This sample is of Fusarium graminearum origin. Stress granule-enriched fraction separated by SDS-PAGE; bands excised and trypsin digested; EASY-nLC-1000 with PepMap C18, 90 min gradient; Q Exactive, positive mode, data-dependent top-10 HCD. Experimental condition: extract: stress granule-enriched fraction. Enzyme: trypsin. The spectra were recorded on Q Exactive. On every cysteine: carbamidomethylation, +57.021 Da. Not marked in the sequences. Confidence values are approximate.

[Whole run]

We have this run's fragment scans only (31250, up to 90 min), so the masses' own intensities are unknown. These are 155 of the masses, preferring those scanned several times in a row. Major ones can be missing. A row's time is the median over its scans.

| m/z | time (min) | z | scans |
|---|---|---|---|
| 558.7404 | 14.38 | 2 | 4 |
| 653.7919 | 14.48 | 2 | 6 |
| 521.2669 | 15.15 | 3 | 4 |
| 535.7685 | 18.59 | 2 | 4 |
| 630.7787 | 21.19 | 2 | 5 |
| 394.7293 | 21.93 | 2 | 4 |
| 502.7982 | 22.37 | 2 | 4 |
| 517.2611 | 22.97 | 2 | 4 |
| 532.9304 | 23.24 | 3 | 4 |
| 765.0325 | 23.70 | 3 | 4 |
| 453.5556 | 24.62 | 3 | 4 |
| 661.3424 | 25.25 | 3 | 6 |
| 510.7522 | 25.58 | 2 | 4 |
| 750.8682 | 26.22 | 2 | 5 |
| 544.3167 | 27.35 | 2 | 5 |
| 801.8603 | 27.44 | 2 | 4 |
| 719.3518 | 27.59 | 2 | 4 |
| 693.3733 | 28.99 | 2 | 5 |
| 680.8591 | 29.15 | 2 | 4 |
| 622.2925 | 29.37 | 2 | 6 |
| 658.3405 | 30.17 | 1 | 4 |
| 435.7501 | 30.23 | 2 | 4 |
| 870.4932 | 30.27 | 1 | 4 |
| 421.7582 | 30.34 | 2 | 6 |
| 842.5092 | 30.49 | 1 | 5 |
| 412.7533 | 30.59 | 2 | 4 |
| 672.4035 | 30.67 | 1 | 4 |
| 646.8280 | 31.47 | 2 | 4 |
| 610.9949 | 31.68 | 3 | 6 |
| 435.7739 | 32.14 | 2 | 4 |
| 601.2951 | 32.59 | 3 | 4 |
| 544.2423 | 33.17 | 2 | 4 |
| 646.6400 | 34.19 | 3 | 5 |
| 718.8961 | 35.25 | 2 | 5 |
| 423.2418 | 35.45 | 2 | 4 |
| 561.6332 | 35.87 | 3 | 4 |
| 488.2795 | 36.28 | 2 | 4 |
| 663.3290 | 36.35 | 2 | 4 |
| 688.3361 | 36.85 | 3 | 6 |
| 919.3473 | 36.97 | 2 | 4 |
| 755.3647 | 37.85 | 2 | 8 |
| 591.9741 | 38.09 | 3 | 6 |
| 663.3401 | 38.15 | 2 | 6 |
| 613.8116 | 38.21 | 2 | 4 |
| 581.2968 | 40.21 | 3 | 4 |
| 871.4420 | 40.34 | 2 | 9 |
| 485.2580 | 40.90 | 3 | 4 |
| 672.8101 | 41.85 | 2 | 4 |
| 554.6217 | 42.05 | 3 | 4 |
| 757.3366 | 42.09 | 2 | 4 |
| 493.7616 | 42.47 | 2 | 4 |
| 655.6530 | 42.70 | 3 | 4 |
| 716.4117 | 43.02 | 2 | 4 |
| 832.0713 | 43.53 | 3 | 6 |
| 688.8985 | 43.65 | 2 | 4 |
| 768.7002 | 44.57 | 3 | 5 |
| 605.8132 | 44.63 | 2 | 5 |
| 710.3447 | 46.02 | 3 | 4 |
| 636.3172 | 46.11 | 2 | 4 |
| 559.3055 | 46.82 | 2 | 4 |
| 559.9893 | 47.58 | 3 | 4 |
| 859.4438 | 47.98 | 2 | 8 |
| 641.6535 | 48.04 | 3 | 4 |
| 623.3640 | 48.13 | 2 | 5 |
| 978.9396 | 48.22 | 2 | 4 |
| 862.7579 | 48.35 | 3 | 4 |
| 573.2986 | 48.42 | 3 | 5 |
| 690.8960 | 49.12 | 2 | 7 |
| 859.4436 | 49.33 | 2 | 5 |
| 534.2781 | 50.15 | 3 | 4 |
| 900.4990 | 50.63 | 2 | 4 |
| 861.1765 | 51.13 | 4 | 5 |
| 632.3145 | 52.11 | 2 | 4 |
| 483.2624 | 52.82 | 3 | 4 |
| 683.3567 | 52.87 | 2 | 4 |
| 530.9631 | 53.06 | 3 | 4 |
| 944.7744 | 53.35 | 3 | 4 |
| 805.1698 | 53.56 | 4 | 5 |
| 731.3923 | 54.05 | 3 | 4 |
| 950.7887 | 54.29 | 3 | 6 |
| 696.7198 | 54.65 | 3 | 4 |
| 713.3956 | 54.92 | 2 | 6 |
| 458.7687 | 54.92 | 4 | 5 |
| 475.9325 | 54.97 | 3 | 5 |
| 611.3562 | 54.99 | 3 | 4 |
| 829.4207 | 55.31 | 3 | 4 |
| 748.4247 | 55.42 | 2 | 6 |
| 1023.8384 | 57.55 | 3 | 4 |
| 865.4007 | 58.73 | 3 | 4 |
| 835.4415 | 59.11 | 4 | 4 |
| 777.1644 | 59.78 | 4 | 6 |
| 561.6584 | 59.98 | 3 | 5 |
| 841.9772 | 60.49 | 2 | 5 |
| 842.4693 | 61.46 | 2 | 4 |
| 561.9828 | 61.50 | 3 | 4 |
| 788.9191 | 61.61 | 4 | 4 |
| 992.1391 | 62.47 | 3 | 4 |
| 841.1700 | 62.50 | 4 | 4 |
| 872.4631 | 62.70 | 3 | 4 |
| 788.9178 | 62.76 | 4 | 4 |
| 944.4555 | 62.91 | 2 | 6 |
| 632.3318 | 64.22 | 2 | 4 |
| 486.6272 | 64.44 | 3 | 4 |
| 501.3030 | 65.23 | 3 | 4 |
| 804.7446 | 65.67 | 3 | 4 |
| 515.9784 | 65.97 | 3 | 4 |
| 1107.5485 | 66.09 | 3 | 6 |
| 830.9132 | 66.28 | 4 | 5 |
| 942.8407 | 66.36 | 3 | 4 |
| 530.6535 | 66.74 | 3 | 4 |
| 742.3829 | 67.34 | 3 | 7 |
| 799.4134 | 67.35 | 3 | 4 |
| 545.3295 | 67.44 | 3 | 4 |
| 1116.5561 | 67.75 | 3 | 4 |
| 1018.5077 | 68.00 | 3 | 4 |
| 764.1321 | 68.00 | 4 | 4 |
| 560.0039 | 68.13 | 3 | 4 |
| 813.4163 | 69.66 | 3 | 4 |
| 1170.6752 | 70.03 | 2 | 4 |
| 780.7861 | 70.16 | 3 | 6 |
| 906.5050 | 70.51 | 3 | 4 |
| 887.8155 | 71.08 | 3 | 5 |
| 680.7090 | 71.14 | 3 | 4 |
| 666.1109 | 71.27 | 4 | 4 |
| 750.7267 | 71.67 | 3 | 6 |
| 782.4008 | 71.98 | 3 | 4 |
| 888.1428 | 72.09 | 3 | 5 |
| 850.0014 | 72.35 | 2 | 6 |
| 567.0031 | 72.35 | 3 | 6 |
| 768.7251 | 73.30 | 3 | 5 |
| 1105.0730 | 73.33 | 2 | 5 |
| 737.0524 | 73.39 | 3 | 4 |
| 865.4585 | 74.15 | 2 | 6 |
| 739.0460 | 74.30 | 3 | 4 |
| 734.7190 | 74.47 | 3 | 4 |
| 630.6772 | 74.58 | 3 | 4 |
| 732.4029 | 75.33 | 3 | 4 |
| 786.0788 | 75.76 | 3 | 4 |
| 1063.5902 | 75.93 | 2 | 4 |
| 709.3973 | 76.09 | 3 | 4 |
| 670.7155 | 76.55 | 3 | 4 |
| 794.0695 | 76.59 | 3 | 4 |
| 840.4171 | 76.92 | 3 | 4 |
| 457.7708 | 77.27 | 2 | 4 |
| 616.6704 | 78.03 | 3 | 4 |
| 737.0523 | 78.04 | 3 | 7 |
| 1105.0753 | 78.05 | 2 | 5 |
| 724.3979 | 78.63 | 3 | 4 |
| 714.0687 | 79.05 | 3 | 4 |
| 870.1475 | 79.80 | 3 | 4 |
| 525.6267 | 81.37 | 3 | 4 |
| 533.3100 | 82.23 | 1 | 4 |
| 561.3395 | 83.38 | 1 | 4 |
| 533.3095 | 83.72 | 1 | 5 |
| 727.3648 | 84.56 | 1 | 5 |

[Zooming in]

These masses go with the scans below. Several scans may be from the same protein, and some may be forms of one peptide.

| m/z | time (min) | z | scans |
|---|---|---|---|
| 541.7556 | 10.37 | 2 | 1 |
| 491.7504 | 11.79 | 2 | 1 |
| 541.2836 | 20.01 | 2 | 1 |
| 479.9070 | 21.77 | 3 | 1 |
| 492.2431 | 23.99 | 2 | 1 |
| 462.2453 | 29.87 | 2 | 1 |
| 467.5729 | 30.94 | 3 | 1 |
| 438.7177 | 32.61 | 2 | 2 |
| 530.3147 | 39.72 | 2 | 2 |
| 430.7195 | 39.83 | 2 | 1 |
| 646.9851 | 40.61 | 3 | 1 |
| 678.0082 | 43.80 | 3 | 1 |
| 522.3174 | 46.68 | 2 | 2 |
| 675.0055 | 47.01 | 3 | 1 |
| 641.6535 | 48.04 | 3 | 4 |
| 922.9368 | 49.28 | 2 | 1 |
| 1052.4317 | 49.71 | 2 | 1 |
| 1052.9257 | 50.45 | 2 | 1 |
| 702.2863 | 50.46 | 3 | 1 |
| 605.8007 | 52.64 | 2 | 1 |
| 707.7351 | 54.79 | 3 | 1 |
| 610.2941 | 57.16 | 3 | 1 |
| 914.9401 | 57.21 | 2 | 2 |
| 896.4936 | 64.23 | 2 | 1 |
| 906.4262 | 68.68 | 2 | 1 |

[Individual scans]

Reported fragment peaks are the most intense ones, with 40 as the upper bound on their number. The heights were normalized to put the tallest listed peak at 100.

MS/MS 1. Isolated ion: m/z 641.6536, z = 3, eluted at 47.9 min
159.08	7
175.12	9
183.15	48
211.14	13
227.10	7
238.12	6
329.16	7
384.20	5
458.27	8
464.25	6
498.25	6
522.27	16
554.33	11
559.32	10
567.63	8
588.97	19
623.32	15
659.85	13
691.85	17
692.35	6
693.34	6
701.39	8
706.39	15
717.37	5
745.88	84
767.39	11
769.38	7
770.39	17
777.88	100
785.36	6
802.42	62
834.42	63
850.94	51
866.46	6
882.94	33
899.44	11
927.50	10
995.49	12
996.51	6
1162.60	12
First choice: GTPLGDRPMVEFTSM(ox)LR (very strong)
From: biotin synthase (FGRAMPH1_01T00747, I1R9W4, Gibberella zeae)
Peak identities: b2 159.08 | y1 175.12 | b3-18 238.12 | int(GDR) 329.16 | y4-64 458.27 | y4 522.27 | y5-64 559.32 | y15^3+ 588.97 | y5 623.32 | y11-64^2+ 659.85 | y11^2+ 691.85 | b13-18^2+ 692.35 | y6-64 706.39 | y13-64^2+ 745.88 | y6 770.39 | y13^2+ 777.88 | y14-64^2+ 802.42 | y14^2+ 834.42 | y15-64^2+ 850.94 | y15^2+ 882.94

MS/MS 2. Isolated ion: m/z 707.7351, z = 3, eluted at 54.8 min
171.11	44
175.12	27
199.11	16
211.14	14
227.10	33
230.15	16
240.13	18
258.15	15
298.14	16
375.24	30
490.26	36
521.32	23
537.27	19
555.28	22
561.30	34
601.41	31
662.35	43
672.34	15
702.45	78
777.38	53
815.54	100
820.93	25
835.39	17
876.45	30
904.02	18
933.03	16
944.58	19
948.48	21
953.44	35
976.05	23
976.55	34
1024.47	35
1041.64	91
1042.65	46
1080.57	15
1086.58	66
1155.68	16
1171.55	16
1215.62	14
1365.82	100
First choice: VASGPDTKPLNPELTSLLLR (very strong)
From: U6 snRNA phosphodiesterase (USB1, A0A4U9F0Y5, Gibberella zeae)
Peak identities: b2 171.11 | y1 175.12 | int(PE-28) 199.11 | int(PL) 211.14 | int(PE) 227.10 | a3 230.15 | b3-18 240.13 | b3 258.15 | y9^2+ 521.32 | y5 601.41 | y6 702.45 | y7 815.54 | y16^2+ 904.02 | y8 944.58 | y18^2+ 976.05 | y18^2+ 13C 976.55 | y9 1041.64 | b11 1080.57 | y10 1155.68 | y12 1365.82
Probably co-isolated: ESLELHFDAFPAEKEPLVDTADSLR/4 at m/z 708.11, with y3 375.24 | y4 490.26 | y5 561.30 | y6 662.35 | y7 777.38 | y8 876.45 | y10 1086.58 | y11 1215.62

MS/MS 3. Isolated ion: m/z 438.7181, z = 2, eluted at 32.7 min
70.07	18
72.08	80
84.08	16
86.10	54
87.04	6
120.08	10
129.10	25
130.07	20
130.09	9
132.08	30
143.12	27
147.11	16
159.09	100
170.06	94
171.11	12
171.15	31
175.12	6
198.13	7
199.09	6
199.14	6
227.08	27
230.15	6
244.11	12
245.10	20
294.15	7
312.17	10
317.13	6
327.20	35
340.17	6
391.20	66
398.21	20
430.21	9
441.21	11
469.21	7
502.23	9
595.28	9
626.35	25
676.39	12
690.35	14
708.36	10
First choice: WGLEPM(ox)K (very strong)
From: biotin synthase (FGRAMPH1_01T00747, I1R9W4, Gibberella zeae)
Peak identities: Imm-P 70.07 | Imm-K-17 84.08 | Imm-L/I 86.10 | y1-18 129.10 | y1-17 130.09 | y1 147.11 | Imm-W 159.09 | y2-64 230.15 | b2 244.11 | y2 294.15 | y3-64 327.20 | y3 391.20 | precursor-17^2+ 430.21 | y4-18 502.23 | y6-64 626.35 | y6 690.35

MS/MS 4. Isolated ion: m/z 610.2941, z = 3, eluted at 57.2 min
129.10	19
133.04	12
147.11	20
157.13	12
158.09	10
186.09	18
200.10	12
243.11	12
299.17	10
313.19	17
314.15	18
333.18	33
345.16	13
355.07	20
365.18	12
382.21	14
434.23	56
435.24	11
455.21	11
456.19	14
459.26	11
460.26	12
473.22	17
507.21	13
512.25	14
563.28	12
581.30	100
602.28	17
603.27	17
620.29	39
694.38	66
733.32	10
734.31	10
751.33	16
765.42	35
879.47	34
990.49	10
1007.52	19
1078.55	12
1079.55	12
First choice: QALCFMAGANAIFTGEK (very strong)
From: biotin synthase (FGRAMPH1_01T00747, I1R9W4, Gibberella zeae)
Peak identities: y1-18 129.10 | Imm-C(cam) 133.04 | y1 147.11 | int(AN-28) 158.09 | int(AN) 186.09 | b2 200.10 | int(GAN) 243.11 | int(NAI) 299.17 | b3 313.19 | int(AGAN) 314.15 | y3 333.18 | int(ALC) 345.16 | y4 434.23 | b4-18 455.21 | b4-17 456.19 | b4 473.22 | y5-18 563.28 | y5 581.30 | b5-18 602.28 | b5-17 603.27 | b5 620.29 | y6 694.38 | b6-18 733.32 | b6-17 734.31 | b6 751.33 | y7 765.42 | y8 879.47 | y10-17 990.49 | y10 1007.52 | y11 1078.55 | y11 13C 1079.55

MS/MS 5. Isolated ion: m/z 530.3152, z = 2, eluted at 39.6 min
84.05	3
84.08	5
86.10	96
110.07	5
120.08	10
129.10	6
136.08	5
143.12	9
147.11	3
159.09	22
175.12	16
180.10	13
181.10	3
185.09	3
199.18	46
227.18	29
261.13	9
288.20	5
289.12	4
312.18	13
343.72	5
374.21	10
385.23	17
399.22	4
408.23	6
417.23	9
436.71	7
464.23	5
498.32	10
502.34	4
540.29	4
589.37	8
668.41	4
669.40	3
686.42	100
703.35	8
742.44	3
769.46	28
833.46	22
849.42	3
First choice: IIM(ox)PSTIIR (very strong)
From: biotin synthase (FGRAMPH1_01T00747, I1R9W4, Gibberella zeae)
Peak identities: Imm-L/I 86.10 | y1 175.12 | int(PS) 185.09 | a2 199.18 | b2 227.18 | int(IM(ox)) 261.13 | y2 288.20 | y6^2+ 343.72 | b3 374.21 | y7-64^2+ 385.23 | int(PSTI) 399.22 | y7-18^2+ 408.23 | y7^2+ 417.23 | precursor-64^2+ 498.32 | y4 502.34 | b5-18 540.29 | y5 589.37 | y6-18 668.41 | y6-17 669.40 | y6 686.42 | y7-64 769.46 | y7 833.46

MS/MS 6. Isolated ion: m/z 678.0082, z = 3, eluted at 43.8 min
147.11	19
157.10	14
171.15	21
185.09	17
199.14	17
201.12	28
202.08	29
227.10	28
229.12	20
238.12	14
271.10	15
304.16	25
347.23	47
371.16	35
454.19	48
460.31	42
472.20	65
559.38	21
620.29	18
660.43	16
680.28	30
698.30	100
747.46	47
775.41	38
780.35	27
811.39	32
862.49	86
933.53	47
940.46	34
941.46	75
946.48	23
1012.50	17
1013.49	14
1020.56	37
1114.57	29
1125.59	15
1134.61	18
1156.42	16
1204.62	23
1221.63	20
First choice: no peptide assigned

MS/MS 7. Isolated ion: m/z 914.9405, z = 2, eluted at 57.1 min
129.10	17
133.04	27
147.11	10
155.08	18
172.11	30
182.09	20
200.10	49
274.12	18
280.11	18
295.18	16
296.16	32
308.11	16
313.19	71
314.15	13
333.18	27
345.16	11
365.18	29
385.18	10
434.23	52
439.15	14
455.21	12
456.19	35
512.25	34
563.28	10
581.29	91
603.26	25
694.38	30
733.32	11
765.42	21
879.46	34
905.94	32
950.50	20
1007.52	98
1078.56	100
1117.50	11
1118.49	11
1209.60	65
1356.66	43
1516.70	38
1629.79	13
Same neutral mass as scan 4, at another charge and at about the same time. Recurring here: scan 4's y3, y4, y5, y6, y7, y8, y10 and y11.
First choice: QALCFMAGANAIFTGEK (very strong)
From: biotin synthase (FGRAMPH1_01T00747, I1R9W4, Gibberella zeae)
Peak identities: y1-18 129.10 | Imm-C(cam) 133.04 | y1 147.11 | a2 172.11 | b2-18 182.09 | b2 200.10 | int(LC) 274.12 | int(CF-28) 280.11 | b3-18 295.18 | b3-17 296.16 | int(CF) 308.11 | b3 313.19 | int(AGAN) 314.15 | y3 333.18 | int(ALC) 345.16 | y4 434.23 | int(CFM) 439.15 | b4-18 455.21 | b4-17 456.19 | y5-18 563.28 | y5 581.29 | b5-17 603.26 | y6 694.38 | b6-18 733.32 | y7 765.42 | y8 879.46 | precursor-18^2+ 905.94 | y9 950.50 | y10 1007.52 | y11 1078.56 | b11-18 1117.50 | b11-17 1118.49 | y12 1209.60 | y13 1356.66 | y14 1516.70 | y15 1629.79

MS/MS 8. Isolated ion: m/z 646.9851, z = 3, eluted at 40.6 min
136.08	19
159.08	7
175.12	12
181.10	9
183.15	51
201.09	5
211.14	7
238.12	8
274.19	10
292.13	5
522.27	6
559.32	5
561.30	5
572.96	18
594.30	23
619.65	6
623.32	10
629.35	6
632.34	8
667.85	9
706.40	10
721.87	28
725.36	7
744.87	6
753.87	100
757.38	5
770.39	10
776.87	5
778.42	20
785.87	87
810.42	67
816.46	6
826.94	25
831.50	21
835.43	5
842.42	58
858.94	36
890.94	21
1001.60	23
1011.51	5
Relative to scan 1, the neutral mass is about 15.99 Da heavier. The peaks in common include scan 1's b2, y1, y4, y5 and y6. Moved by the same mass, divided by the ion's charge: that scan's y13^2+ to 785.87, y14^2+ to 842.42, y15^2+ to 890.94, y15^3+ to 594.30.
First choice: GTPLGDRPM(ox)VEFTSM(ox)LR (strong)
From: biotin synthase (FGRAMPH1_01T00747, I1R9W4, Gibberella zeae)
Peak identities: b2 159.08 | y1 175.12 | b3-18 238.12 | y4 522.27 | y5-64 559.32 | y15^3+ 594.30 | y5 623.32 | y13-64^2+ 753.87 | y6 770.39 | y13-18^2+ 776.87 | y13^2+ 785.87 | y14-64^2+ 810.42 | y7-64 835.43 | y14^2+ 842.42 | y15-64^2+ 858.94 | y15^2+ 890.94

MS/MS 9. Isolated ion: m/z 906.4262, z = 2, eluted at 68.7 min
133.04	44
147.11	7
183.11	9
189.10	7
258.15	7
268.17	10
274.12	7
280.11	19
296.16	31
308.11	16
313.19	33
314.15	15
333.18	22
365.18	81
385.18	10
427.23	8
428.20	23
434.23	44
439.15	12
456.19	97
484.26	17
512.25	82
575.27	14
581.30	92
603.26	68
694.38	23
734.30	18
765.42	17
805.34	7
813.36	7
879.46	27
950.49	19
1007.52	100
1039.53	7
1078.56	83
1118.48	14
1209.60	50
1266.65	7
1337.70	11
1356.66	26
Relative to scan 4, the neutral mass is about 17.02 Da lighter. The peaks in common include scan 4's y3, y4, y5, y6, y7, y8, y10 and y11. Shifted by that mass: that scan's b3 to 296.16, b4 to 456.19, b5 to 603.26, b6 to 734.30.
First choice: (pyro)-QALCFMAGANAIFTGEK (very strong)
From: biotin synthase (FGRAMPH1_01T00747, I1R9W4, Gibberella zeae)
Peak identities: Imm-C(cam) 133.04 | y1 147.11 | y2-18 258.15 | a3 268.17 | int(LC) 274.12 | int(CF-28) 280.11 | b3 296.16 | int(CF) 308.11 | int(AGAN) 314.15 | y3 333.18 | a4 428.20 | y4 434.23 | int(CFM) 439.15 | b4 456.19 | y5 581.30 | b5 603.26 | y6 694.38 | b6 734.30 | y7 765.42 | b7 805.34 | y8 879.46 | y9 950.49 | y10 1007.52 | y11 1078.56 | b11 1118.48 | y12 1209.60 | y13 1356.66

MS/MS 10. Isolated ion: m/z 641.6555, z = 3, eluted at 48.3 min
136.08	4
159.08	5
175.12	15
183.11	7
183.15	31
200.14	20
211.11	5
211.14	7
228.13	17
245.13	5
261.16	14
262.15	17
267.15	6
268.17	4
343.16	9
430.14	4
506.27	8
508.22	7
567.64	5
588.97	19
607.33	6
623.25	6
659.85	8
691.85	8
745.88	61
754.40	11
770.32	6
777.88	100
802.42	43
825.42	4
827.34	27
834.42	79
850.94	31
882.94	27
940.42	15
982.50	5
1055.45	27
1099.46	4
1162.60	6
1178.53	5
Same precursor as scan 1 and at about the same time. A modification may sit on another residue here, which would move the fragments between the two sites. The peaks in common include that scan's b2, y1, y11^2+, y13^2+, y14^2+, y15^2+ and y15^3+.
First choice: GTPLGDRPM(ox)VEFTSMLR (very strong)
From: biotin synthase (FGRAMPH1_01T00747, I1R9W4, Gibberella zeae)
Peak identities: b2 159.08 | y1 175.12 | int(PL-28) 183.15 | int(PL) 211.14 | a3 228.13 | y4-17^2+ 245.13 | int(PLG) 268.17 | y15^3+ 588.97 | y5 607.33 | y11-64^2+ 659.85 | y11^2+ 691.85 | y13-64^2+ 745.88 | y6 754.40 | y13^2+ 777.88 | y14-64^2+ 802.42 | y14-18^2+ 825.42 | y14^2+ 834.42 | y15-64^2+ 850.94 | y15^2+ 882.94 | y8 982.50 | y10-64 1162.60

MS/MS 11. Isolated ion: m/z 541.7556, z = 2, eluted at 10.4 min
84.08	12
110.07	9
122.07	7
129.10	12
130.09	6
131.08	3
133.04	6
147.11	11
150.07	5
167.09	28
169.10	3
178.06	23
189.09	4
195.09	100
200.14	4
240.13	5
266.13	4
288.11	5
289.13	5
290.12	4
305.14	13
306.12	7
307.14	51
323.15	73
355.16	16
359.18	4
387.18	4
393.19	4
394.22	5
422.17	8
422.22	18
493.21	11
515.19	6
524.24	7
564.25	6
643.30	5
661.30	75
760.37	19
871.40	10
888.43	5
First choice: GHQVPAADCK (very strong)
From: Endonuclease (FUG_LOCUS103885, A0A2H3FYC1, Gibberella zeae)
Peak identities: Imm-K-17 84.08 | Imm-H 110.07 | y1-18 129.10 | y1-17 130.09 | Imm-C(cam) 133.04 | y1 147.11 | a2 167.09 | int(PA) 169.10 | b2 195.09 | int(PAA) 240.13 | int(HQ) 266.13 | y2-18 289.13 | y2-17 290.12 | b3-18 305.14 | b3-17 306.12 | y2 307.14 | b3 323.15 | int(PAAD) 355.16 | a4 394.22 | y3 422.17 | b4 422.22 | y4 493.21 | int(PAADC) 515.19 | y5 564.25 | y6-18 643.30 | y6 661.30 | y7 760.37 | y8-17 871.40 | y8 888.43

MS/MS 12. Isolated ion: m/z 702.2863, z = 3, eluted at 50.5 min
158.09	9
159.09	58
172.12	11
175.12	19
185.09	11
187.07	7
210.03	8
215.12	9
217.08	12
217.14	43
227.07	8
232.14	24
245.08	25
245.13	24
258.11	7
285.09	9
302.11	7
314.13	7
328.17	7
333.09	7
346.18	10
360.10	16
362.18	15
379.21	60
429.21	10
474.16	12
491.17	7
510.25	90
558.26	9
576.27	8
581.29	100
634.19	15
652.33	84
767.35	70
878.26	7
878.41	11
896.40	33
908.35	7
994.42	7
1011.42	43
First choice: MLTTECN(deam)GWDEDAAMFGR (strong)
From: biotin synthase (FGRAMPH1_01T00747, I1R9W4, Gibberella zeae)
Peak identities: y1-17 158.09 | Imm-W 159.09 | y1 175.12 | int(DA) 187.07 | y2-17 215.12 | int(DE-28) 217.08 | a2 217.14 | int(DE-18) 227.07 | y2 232.14 | int(DE) 245.08 | b2 245.13 | int(DAA) 258.11 | int(WD) 302.11 | b3-18 328.17 | int(CN(deam)G) 333.09 | b3 346.18 | int(DED) 360.10 | y3-17 362.18 | y3 379.21 | b4-18 429.21 | int(N(deam)GWD) 474.16 | y4 510.25 | b5-18 558.26 | b5 576.27 | y5 581.29 | y6 652.33 | y7 767.35 | y8 896.40 | b8 908.35 | y9 1011.42

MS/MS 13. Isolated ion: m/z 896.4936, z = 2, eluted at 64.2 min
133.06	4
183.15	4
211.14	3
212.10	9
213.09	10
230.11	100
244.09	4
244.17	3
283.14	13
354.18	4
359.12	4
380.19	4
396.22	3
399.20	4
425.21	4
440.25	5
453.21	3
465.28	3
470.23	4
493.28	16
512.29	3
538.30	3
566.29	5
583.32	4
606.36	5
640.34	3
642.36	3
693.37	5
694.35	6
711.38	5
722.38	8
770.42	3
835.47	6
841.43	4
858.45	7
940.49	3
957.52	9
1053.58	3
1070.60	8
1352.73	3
First choice: AGGNVALGAFVLPNAPIPN (very strong)
From: Endonuclease (FUG_LOCUS103885, A0A2H3FYC1, Gibberella zeae)
Peak identities: y1 133.06 | int(LP-28) 183.15 | int(LP) 211.14 | y2-18 212.10 | y2-17 213.09 | y2 230.11 | int(PNA) 283.14 | int(PNAP) 380.19 | int(LPNA) 396.22 | b5 399.20 | y4 440.25 | b6-17 453.21 | b6 470.23 | int(PNAPI) 493.28 | b7-17 566.29 | b7 583.32 | b8 640.34 | b9-18 693.37 | b9-17 694.35 | b9 711.38 | y7 722.38 | y8 835.47 | b10-17 841.43 | b10 858.45 | b11-17 940.49 | b11 957.52 | b12-17 1053.58 | b12 1070.60 | b15 1352.73

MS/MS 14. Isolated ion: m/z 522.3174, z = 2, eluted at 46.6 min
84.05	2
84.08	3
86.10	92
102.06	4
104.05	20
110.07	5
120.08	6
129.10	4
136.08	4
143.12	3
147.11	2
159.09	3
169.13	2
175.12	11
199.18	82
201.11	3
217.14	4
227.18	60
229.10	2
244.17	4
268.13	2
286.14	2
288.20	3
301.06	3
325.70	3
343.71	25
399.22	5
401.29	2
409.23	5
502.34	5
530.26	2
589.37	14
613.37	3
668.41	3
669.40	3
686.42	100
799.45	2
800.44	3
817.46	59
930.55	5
Relative to scan 5, this peptide measures about 16.00 Da lighter. The peaks in common include scan 5's b2, y1, y2, y4, y5, y6 and y6^2+. Moved by the same mass, divided by the ion's charge: scan 5's y7 to 817.46, y7^2+ to 409.23.
First choice: IIMPSTIIR (very strong)
From: biotin synthase (FGRAMPH1_01T00747, I1R9W4, Gibberella zeae)
Peak identities: Imm-L/I 86.10 | Imm-M 104.05 | y1 175.12 | a2 199.18 | int(MP-28) 201.11 | b2 227.18 | int(MP) 229.10 | int(PST-18) 268.13 | int(PST) 286.14 | y2 288.20 | y6^2+ 343.71 | int(PSTI) 399.22 | y3 401.29 | y7^2+ 409.23 | y4 502.34 | y5 589.37 | y6-18 668.41 | y6-17 669.40 | y6 686.42 | y7-18 799.45 | y7-17 800.44 | y7 817.46 | y8 930.55

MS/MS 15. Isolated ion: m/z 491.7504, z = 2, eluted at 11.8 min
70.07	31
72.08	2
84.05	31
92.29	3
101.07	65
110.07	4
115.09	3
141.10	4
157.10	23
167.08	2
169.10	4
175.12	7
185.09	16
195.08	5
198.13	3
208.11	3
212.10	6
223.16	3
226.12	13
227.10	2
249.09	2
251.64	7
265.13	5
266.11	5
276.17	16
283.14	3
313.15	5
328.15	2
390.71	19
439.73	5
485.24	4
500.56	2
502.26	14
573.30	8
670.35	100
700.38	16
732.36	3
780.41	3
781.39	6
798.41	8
First choice: SPQPAPETR (very strong)
From: biotin synthase (FGRAMPH1_01T00747, I1R9W4, Gibberella zeae)
Peak identities: Imm-P 70.07 | Imm-E-18 84.05 | Imm-Q 101.07 | int(PA-28) 141.10 | a2 157.10 | b2-18 167.08 | int(PA) 169.10 | y1 175.12 | b2 185.09 | int(PQ-28) 198.13 | int(PQ) 226.12 | int(PE) 227.10 | y4^2+ 251.64 | y2 276.17 | b3 313.15 | int(PET) 328.15 | y7-18^2+ 390.71 | y8-17^2+ 439.73 | y4-17 485.24 | y4 502.26 | y5 573.30 | y6 670.35 | y7-17 781.39

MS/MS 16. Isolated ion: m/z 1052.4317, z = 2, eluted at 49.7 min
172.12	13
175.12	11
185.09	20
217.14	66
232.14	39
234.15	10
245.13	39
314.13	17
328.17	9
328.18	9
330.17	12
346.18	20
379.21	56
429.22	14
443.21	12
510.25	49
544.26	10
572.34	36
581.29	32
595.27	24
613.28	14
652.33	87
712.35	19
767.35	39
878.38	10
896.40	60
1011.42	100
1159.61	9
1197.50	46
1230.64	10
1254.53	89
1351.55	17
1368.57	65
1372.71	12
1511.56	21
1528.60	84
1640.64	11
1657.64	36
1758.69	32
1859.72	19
Relative to scan 12, the neutral mass is about 0.99 Da lighter. Recurring here: scan 12's y2, y3, y4, y5, y6, y7, y8 and y9.
First choice: MLTTECNGWDEDAAMFGR (very strong)
From: biotin synthase (FGRAMPH1_01T00747, I1R9W4, Gibberella zeae)
Peak identities: y1 175.12 | a2 217.14 | y2 232.14 | b2 245.13 | b3-18 328.17 | b3 346.18 | y3 379.21 | b4-18 429.22 | y4 510.25 | y5 581.29 | y6 652.33 | y7 767.35 | y8-18 878.38 | y8 896.40 | y9 1011.42 | y10 1197.50 | y11 1254.53 | y12-17 1351.55 | y12 1368.57 | y13-17 1511.56 | y13 1528.60 | y14 1657.64 | y15 1758.69 | y16 1859.72

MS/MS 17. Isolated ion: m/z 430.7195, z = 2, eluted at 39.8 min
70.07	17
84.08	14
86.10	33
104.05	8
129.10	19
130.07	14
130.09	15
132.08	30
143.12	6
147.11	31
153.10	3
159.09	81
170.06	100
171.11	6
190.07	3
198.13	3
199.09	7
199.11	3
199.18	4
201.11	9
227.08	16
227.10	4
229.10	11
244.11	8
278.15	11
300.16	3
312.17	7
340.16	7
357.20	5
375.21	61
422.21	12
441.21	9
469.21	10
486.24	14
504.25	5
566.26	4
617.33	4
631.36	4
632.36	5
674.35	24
Compared with scan 3, this peptide measures about 16.00 Da lighter. The peaks in common include scan 3's b2 and y1. Moved by the same mass: scan 3's y2 to 278.15, y3 to 375.21, y6 to 674.35.
First choice: WGLEPMK (very strong)
From: biotin synthase (FGRAMPH1_01T00747, I1R9W4, Gibberella zeae)
Peak identities: Imm-P 70.07 | Imm-K-17 84.08 | Imm-L/I 86.10 | Imm-M 104.05 | y1-18 129.10 | y1-17 130.09 | int(GL-28) 143.12 | y1 147.11 | Imm-W 159.09 | int(GL) 171.11 | int(EP-28) 199.11 | int(PM-28) 201.11 | int(EP) 227.10 | int(PM) 229.10 | b2 244.11 | y2 278.15 | int(GLE) 300.16 | b3 357.20 | y3 375.21 | precursor-17^2+ 422.21 | b4 486.24 | y4 504.25 | y5 617.33 | y6 674.35

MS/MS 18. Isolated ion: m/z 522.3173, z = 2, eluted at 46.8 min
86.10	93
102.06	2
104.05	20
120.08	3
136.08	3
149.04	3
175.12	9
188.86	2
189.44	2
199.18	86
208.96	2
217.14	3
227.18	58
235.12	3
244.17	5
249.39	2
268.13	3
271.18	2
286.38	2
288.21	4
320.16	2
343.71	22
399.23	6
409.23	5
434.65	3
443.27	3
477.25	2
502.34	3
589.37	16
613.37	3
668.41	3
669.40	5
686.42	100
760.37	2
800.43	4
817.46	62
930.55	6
The same precursor as scan 14 and at about the same time. Shared peaks include that scan's y2, y4, y5, y6, y6^2+, y7, y7^2+ and y8.
First choice: IIMPSTIIR (very strong)
From: biotin synthase (FGRAMPH1_01T00747, I1R9W4, Gibberella zeae)
Peak identities: Imm-L/I 86.10 | Imm-M 104.05 | y1 175.12 | a2 199.18 | b2 227.18 | y2-17 271.18 | y2 288.21 | y6^2+ 343.71 | int(PSTI) 399.23 | y7^2+ 409.23 | y4 502.34 | y5 589.37 | y6-18 668.41 | y6-17 669.40 | y6 686.42 | y7-17 800.43 | y7 817.46 | y8 930.55

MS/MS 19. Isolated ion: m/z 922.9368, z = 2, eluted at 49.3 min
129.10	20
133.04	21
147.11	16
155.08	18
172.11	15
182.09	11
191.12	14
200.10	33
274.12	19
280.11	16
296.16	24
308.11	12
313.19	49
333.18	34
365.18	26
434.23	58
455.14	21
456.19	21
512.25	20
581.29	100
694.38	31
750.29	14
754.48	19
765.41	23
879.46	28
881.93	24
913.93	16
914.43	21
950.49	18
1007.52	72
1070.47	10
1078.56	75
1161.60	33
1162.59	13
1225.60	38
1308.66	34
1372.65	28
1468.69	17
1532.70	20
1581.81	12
Against scan 7, this peptide measures about 15.99 Da heavier. The peaks in common include that scan's y4, y5, y6, y7, y8, y9, y10 and y11. Shifted by that mass: scan 7's y12 to 1225.60, y13 to 1372.65, y14 to 1532.70.
First choice: QALCFM(ox)AGANAIFTGEK (very strong)
From: biotin synthase (FGRAMPH1_01T00747, I1R9W4, Gibberella zeae)
Peak identities: y1-18 129.10 | Imm-C(cam) 133.04 | y1 147.11 | a2 172.11 | b2-18 182.09 | b2 200.10 | int(LC) 274.12 | int(CF-28) 280.11 | b3-17 296.16 | int(CF) 308.11 | b3 313.19 | y3 333.18 | y4 434.23 | int(CFM(ox)) 455.14 | b4-17 456.19 | y5 581.29 | y6 694.38 | b6-17 750.29 | y7 765.41 | y8 879.46 | precursor-18^2+ 913.93 | precursor-17^2+ 914.43 | y9 950.49 | y10 1007.52 | y11 1078.56 | y12 1225.60 | y13-64 1308.66 | y13 1372.65 | y14-64 1468.69 | y14 1532.70

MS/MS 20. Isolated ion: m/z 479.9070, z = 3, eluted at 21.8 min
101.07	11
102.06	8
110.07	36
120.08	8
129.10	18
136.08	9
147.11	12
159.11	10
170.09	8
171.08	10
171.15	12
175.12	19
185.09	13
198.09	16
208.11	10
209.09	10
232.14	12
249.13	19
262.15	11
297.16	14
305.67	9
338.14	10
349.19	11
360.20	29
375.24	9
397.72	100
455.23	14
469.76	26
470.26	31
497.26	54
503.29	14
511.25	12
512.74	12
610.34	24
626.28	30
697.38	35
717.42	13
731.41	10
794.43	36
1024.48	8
First choice: QSVVDDPSLHQGR (very strong)
From: U6 snRNA phosphodiesterase (USB1, A0A4U9F0Y5, Gibberella zeae)
Peak identities: a1 101.07 | Imm-H 110.07 | y1 175.12 | int(PS) 185.09 | b2-18 198.09 | y2 232.14 | y4^2+ 249.13 | b3-18 297.16 | y5^2+ 305.67 | y6^2+ 349.19 | y3 360.20 | y7^2+ 397.72 | y8^2+ 455.23 | y4 497.26 | b5-18 511.25 | y9^2+ 512.74 | y5 610.34 | b6-18 626.28 | y6 697.38 | y7 794.43 | y9 1024.48

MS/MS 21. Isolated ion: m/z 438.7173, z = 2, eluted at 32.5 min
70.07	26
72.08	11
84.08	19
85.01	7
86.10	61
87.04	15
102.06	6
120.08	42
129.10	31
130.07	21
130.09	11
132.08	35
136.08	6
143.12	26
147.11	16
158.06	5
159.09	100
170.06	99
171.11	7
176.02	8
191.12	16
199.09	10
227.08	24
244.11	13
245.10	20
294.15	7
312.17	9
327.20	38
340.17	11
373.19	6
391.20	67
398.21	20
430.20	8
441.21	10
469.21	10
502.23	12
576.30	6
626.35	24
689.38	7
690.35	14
The same precursor as scan 3 and at about the same time. Recurring here: scan 3's b2, y1, y2, y3 and y6.
First choice: WGLEPM(ox)K (very strong)
From: biotin synthase (FGRAMPH1_01T00747, I1R9W4, Gibberella zeae)
Peak identities: Imm-P 70.07 | Imm-K-17 84.08 | Imm-L/I 86.10 | Imm-E 102.06 | y1-18 129.10 | y1-17 130.09 | y1 147.11 | Imm-W 159.09 | b2 244.11 | y2 294.15 | y3-64 327.20 | y3-18 373.19 | y3 391.20 | precursor-17^2+ 430.20 | y4-18 502.23 | y6-64 626.35 | y6 690.35

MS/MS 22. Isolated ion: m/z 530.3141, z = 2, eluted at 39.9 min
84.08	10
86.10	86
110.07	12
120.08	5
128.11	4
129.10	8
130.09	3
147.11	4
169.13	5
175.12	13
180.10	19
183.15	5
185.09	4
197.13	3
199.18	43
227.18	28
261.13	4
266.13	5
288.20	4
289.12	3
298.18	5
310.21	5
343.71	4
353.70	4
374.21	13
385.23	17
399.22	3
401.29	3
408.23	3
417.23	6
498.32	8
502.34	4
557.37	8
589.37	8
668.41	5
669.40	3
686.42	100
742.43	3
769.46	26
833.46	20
The same precursor as scan 5 and at about the same time. Shared peaks include scan 5's y1, y2, y4, y5, y6, y6^2+, y7 and y7^2+.
First choice: IIM(ox)PSTIIR (very strong)
From: biotin synthase (FGRAMPH1_01T00747, I1R9W4, Gibberella zeae)
Peak identities: Imm-L/I 86.10 | y1 175.12 | int(PS) 185.09 | a2 199.18 | b2 227.18 | int(IM(ox)) 261.13 | y2 288.20 | b3-64 310.21 | y6^2+ 343.71 | b3 374.21 | y7-64^2+ 385.23 | int(PSTI) 399.22 | y3 401.29 | y7-18^2+ 408.23 | y7^2+ 417.23 | precursor-64^2+ 498.32 | y4 502.34 | y5 589.37 | y6-18 668.41 | y6-17 669.40 | y6 686.42 | y7-64 769.46 | y7 833.46

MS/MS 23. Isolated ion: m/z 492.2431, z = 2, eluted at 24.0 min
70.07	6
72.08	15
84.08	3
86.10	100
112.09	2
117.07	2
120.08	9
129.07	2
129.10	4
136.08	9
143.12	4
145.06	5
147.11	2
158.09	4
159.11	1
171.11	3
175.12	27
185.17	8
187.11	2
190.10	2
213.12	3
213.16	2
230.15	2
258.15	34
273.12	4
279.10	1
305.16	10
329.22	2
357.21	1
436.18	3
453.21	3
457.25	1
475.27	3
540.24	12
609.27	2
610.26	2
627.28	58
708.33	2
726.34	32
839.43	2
First choice: SGLVSSYDR (very strong)
From: Endonuclease (FUG_LOCUS103885, A0A2H3FYC1, Gibberella zeae)
Peak identities: Imm-V 72.08 | Imm-L/I 86.10 | Imm-R-17 112.09 | a2 117.07 | Imm-Y 136.08 | int(GL-28) 143.12 | b2 145.06 | y1-17 158.09 | int(VS-28) 159.11 | int(GL) 171.11 | y1 175.12 | int(LV-28) 185.17 | int(VS) 187.11 | int(LV) 213.16 | a3 230.15 | b3 258.15 | y2-17 273.12 | int(YD) 279.10 | a4 329.22 | b4 357.21 | y3-17 436.18 | y3 453.21 | y4 540.24 | y5-18 609.27 | y5 627.28 | y6-18 708.33 | y6 726.34 | y7 839.43

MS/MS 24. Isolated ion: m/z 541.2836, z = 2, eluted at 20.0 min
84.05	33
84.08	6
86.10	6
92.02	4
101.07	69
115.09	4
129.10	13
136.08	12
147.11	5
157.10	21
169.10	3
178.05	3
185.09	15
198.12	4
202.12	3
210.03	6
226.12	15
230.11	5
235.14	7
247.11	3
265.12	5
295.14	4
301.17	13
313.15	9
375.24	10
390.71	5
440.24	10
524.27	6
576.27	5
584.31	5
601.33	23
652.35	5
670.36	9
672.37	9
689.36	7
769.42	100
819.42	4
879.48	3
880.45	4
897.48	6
Against scan 15, the neutral mass is about 99.07 Da heavier. Shared peaks include that scan's b2 and b3. Shifted by that mass, divided by the ion's charge: that scan's y2 to 375.24 (y3 here), y4 to 601.33 (y5 here), y4^2+ to 301.17 (y5^2+ here), y5 to 672.37 (y6 here), y6 to 769.42 (y7 here).
First choice: SPQPAPETRV (very strong)
From: biotin synthase (FGRAMPH1_01T00747, I1R9W4, Gibberella zeae)
Peak identities: Imm-E-18 84.05 | Imm-Q 101.07 | a2 157.10 | int(PA) 169.10 | b2 185.09 | int(PQ-28) 198.12 | int(PQ) 226.12 | b3-18 295.14 | y5^2+ 301.17 | b3 313.15 | y3 375.24 | y8-18^2+ 440.24 | y5-17 584.31 | y5 601.33 | y6 672.37 | y7 769.42 | y8-18 879.48 | y8-17 880.45 | y8 897.48

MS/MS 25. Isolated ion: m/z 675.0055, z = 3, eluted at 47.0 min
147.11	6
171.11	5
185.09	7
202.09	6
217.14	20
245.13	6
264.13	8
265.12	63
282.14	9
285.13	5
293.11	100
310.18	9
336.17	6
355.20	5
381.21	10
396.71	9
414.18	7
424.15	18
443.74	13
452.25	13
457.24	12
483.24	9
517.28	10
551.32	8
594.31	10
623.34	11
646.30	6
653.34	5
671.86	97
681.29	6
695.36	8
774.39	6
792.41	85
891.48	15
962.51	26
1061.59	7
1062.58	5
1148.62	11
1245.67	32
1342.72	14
First choice: YEMIGSPPSVAVPTHFYK (very strong)
From: Endonuclease (FUG_LOCUS103885, A0A2H3FYC1, Gibberella zeae)
Peak identities: y1 147.11 | int(IG) 171.11 | int(SP) 185.09 | int(MI-28) 217.14 | int(MI) 245.13 | int(SPP-18) 264.13 | a2 265.12 | int(SPP) 282.14 | int(HF) 285.13 | b2 293.11 | y2 310.18 | int(PTH) 336.17 | int(IGSP) 355.20 | int(PPSV) 381.21 | y6^2+ 396.71 | b3 424.15 | int(PPSVA) 452.25 | y3 457.24 | int(PTHF) 483.24 | int(PPSVAV) 551.32 | y4 594.31 | y11^2+ 623.34 | int(PTHFY) 646.30 | y12^2+ 671.86 | b6 681.29 | y5 695.36 | y6-18 774.39 | y6 792.41 | y7 891.48 | y8 962.51 | y9 1061.59 | y10 1148.62 | y11 1245.67 | y12 1342.72

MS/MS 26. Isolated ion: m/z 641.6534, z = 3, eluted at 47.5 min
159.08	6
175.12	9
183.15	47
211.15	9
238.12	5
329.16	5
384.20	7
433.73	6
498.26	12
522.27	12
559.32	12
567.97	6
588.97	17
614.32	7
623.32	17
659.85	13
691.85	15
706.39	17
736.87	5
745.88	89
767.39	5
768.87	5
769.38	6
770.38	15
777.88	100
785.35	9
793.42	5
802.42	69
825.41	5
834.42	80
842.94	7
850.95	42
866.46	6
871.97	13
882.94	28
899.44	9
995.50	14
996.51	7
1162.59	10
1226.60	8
Same precursor as scan 1 and at about the same time. Recurring here: scan 1's y4, y5, y6, y11^2+, y13^2+, y14^2+, y15^2+ and y15^3+.
First choice: GTPLGDRPMVEFTSM(ox)LR (very strong)
From: biotin synthase (FGRAMPH1_01T00747, I1R9W4, Gibberella zeae)
Peak identities: b2 159.08 | y1 175.12 | int(PL-28) 183.15 | int(PL) 211.15 | b3-18 238.12 | int(GDR) 329.16 | y4 522.27 | y5-64 559.32 | y15^3+ 588.97 | y5 623.32 | y11-64^2+ 659.85 | y11^2+ 691.85 | y6-64 706.39 | y13-64^2+ 745.88 | y13-18^2+ 768.87 | y13-18^2+ 13C 769.38 | y6 770.38 | y13^2+ 777.88 | y14-64^2+ 802.42 | y14-18^2+ 825.41 | y14^2+ 834.42 | y15-64^2+ 850.95 | y15^2+ 882.94 | y7 899.44 | y10 1226.60

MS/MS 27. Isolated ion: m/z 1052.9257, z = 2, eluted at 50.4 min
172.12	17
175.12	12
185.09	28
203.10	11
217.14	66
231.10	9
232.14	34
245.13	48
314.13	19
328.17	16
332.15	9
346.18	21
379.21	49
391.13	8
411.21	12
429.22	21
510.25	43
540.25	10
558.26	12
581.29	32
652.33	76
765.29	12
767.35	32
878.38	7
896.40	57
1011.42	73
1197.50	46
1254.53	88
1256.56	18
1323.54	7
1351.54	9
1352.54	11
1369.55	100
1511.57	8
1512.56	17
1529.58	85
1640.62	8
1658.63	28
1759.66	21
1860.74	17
Same neutral mass as scan 12, at another charge and at about the same time. Recurring here: that scan's y2, y3, y4, y5, y6, y7, y8 and y9.
First choice: MLTTECN(deam)GWDEDAAMFGR (very strong)
From: biotin synthase (FGRAMPH1_01T00747, I1R9W4, Gibberella zeae)
Peak identities: y1 175.12 | int(TT-18) 185.09 | int(TT) 203.10 | a2 217.14 | int(TE) 231.10 | y2 232.14 | b2 245.13 | int(TTE-18) 314.13 | b3-18 328.17 | int(TTE) 332.15 | b3 346.18 | y3 379.21 | int(TEC) 391.13 | b4-18 429.22 | y4 510.25 | b5-18 558.26 | y5 581.29 | y6 652.33 | y13^2+ 765.29 | y7 767.35 | y8-18 878.38 | y8 896.40 | y9 1011.42 | y10 1197.50 | y11 1254.53 | y12-18 1351.54 | y12-18 13C 1352.54 | y12 1369.55 | y13-18 1511.57 | y13-17 1512.56 | y13 1529.58 | y14-18 1640.62 | y14 1658.63 | y16 1860.74

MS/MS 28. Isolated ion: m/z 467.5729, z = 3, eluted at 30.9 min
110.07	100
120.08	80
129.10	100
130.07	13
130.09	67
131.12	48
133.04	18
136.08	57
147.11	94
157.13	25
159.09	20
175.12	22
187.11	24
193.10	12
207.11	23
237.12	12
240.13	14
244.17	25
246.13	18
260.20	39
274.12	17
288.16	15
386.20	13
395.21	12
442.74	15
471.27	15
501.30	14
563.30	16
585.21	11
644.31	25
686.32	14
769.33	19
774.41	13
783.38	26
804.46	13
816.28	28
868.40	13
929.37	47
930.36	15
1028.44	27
First choice: LCADHTCALVIK (very strong)
From: Endonuclease (FUG_LOCUS103885, A0A2H3FYC1, Gibberella zeae)
Peak identities: Imm-H 110.07 | y1-18 129.10 | y1-17 130.09 | Imm-C(cam) 133.04 | y1 147.11 | a2 246.13 | y2 260.20 | b2 274.12 | y8^2+ 471.27 | y11^2+ 644.31 | y7 804.46 | b8 929.37

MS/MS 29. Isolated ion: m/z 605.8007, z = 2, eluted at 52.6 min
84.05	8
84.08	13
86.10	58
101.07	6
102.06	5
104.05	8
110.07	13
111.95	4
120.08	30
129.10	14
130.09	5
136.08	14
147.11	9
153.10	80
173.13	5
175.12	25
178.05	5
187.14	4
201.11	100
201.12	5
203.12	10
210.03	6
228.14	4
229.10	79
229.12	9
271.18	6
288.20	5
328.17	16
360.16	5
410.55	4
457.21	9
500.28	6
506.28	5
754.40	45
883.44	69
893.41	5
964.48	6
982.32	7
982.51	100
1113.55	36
Compared with scan 10, this peptide measures about 712.36 Da lighter. Shared peaks include that scan's y1, y6 and y8.
First choice: PMVEFTSMLR (very strong)
From: biotin synthase (FGRAMPH1_01T00747, I1R9W4, Gibberella zeae)
Peak identities: Imm-E-18 84.05 | Imm-L/I 86.10 | Imm-E 102.06 | Imm-M 104.05 | Imm-F 120.08 | y1 175.12 | a2 201.11 | int(VE-28) 201.12 | b2 229.10 | int(VE) 229.12 | y2-17 271.18 | y2 288.20 | b3 328.17 | b4 457.21 | y4 506.28 | y6 754.40 | y7 883.44 | y8 982.51 | y9 1113.55

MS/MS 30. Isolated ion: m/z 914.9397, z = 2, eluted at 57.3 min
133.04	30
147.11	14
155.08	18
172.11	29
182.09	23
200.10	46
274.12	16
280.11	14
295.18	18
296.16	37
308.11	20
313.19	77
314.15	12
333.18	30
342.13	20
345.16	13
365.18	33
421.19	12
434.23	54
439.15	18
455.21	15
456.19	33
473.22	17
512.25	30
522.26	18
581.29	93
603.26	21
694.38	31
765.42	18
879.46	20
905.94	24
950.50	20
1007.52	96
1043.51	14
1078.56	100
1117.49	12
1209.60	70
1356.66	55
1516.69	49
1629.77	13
Same precursor as scan 7 and at about the same time. Recurring here: scan 7's y8, y9, y10, y11, y12, y13, y14 and y15.
First choice: QALCFMAGANAIFTGEK (very strong)
From: biotin synthase (FGRAMPH1_01T00747, I1R9W4, Gibberella zeae)
Peak identities: Imm-C(cam) 133.04 | y1 147.11 | a2 172.11 | b2-18 182.09 | b2 200.10 | int(LC) 274.12 | int(CF-28) 280.11 | b3-18 295.18 | b3-17 296.16 | int(CF) 308.11 | b3 313.19 | int(AGAN) 314.15 | y3 333.18 | int(ALC) 345.16 | int(LCF) 421.19 | y4 434.23 | int(CFM) 439.15 | b4-18 455.21 | b4-17 456.19 | b4 473.22 | y5 581.29 | b5-17 603.26 | y6 694.38 | y7 765.42 | y8 879.46 | precursor-18^2+ 905.94 | y9 950.50 | y10 1007.52 | y11 1078.56 | b11-18 1117.49 | y12 1209.60 | y13 1356.66 | y14 1516.69 | y15 1629.77

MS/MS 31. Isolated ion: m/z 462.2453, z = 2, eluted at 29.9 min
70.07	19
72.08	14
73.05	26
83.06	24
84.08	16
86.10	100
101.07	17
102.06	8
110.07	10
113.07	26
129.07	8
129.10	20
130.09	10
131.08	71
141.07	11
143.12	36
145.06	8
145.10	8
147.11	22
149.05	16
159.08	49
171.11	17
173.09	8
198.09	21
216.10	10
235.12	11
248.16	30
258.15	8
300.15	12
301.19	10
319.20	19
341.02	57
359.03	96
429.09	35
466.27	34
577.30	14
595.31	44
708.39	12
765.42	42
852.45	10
First choice: ASGLEFATK (very strong)
From: Endonuclease (FUG_LOCUS103885, A0A2H3FYC1, Gibberella zeae)
Peak identities: Imm-K-17 84.08 | Imm-L/I 86.10 | Imm-E 102.06 | y1-18 129.10 | y1-17 130.09 | a2 131.08 | b2-18 141.07 | int(GL-28) 143.12 | int(SG) 145.06 | int(AT-28) 145.10 | y1 147.11 | b2 159.08 | int(GL) 171.11 | int(AT) 173.09 | b3-18 198.09 | b3 216.10 | y2 248.16 | int(SGL) 258.15 | int(GLE) 300.15 | y3-18 301.19 | y3 319.20 | y4 466.27 | y5-18 577.30 | y5 595.31 | y6 708.39 | y7 765.42 | y8 852.45

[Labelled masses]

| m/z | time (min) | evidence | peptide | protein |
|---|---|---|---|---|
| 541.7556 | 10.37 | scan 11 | GHQVPAADCK | Endonuclease (A0A2H3FYC1) |
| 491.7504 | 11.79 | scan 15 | SPQPAPETR | biotin synthase (I1R9W4) |
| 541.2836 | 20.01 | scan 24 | SPQPAPETRV | biotin synthase (I1R9W4) |
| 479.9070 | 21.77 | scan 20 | QSVVDDPSLHQGR | USB1 |
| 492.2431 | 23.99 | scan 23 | SGLVSSYDR | Endonuclease (A0A2H3FYC1) |
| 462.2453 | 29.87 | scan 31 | ASGLEFATK | Endonuclease (A0A2H3FYC1) |
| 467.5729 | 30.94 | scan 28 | LCADHTCALVIK | Endonuclease (A0A2H3FYC1) |
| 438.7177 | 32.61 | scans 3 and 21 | WGLEPM(ox)K | biotin synthase (I1R9W4) |
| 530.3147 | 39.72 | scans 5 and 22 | IIM(ox)PSTIIR | biotin synthase (I1R9W4) |
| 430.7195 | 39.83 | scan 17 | WGLEPMK | biotin synthase (I1R9W4) |
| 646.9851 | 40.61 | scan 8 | GTPLGDRPM(ox)VEFTSM(ox)LR | biotin synthase (I1R9W4) |
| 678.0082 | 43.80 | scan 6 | no label | - |
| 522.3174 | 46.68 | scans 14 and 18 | IIMPSTIIR | biotin synthase (I1R9W4) |
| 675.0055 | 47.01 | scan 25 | YEMIGSPPSVAVPTHFYK | Endonuclease (A0A2H3FYC1) |
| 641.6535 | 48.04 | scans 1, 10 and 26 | GTPLGDRPMVEFTSM(ox)LR | biotin synthase (I1R9W4) |
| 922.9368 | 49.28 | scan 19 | QALCFM(ox)AGANAIFTGEK | biotin synthase (I1R9W4) |
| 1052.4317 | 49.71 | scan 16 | MLTTECNGWDEDAAMFGR | biotin synthase (I1R9W4) |
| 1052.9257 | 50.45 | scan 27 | MLTTECN(deam)GWDEDAAMFGR | biotin synthase (I1R9W4) |
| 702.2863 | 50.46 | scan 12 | MLTTECN(deam)GWDEDAAMFGR | biotin synthase (I1R9W4) |
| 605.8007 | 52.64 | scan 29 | PMVEFTSMLR | biotin synthase (I1R9W4) |
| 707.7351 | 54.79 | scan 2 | VASGPDTKPLNPELTSLLLR | USB1 |
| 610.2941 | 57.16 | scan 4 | QALCFMAGANAIFTGEK | biotin synthase (I1R9W4) |
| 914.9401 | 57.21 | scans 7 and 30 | QALCFMAGANAIFTGEK | biotin synthase (I1R9W4) |
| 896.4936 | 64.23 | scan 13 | AGGNVALGAFVLPNAPIPN | Endonuclease (A0A2H3FYC1) |
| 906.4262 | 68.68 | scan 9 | (pyro)-QALCFMAGANAIFTGEK | biotin synthase (I1R9W4) |

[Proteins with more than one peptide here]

- Scans 1, 3, 4, 5, 7, 8, 9, 10, 12, 14, 15, 16, 17, 18, 19, 21, 22, 24, 26, 27, 29 and 30: 8 peptides of biotin synthase (FGRAMPH1_01T00747, I1R9W4, Gibberella zeae). These scans cover residues 310-326, 333-341, 354-395 and 400-409 of its 410 residues.
- Scans 2 and 20: 2 peptides of U6 snRNA phosphodiesterase (USB1, A0A4U9F0Y5, Gibberella zeae). These scans cover residues 61-73 and 207-226 of its 322 residues.
- Scans 11, 13, 23, 25, 28 and 31: 6 peptides of Endonuclease (FUG_LOCUS103885, A0A2H3FYC1, Gibberella zeae). These scans cover residues 107-115, 169-178, 245-262, 271-289, 306-314 and 323-334 of its 346 residues.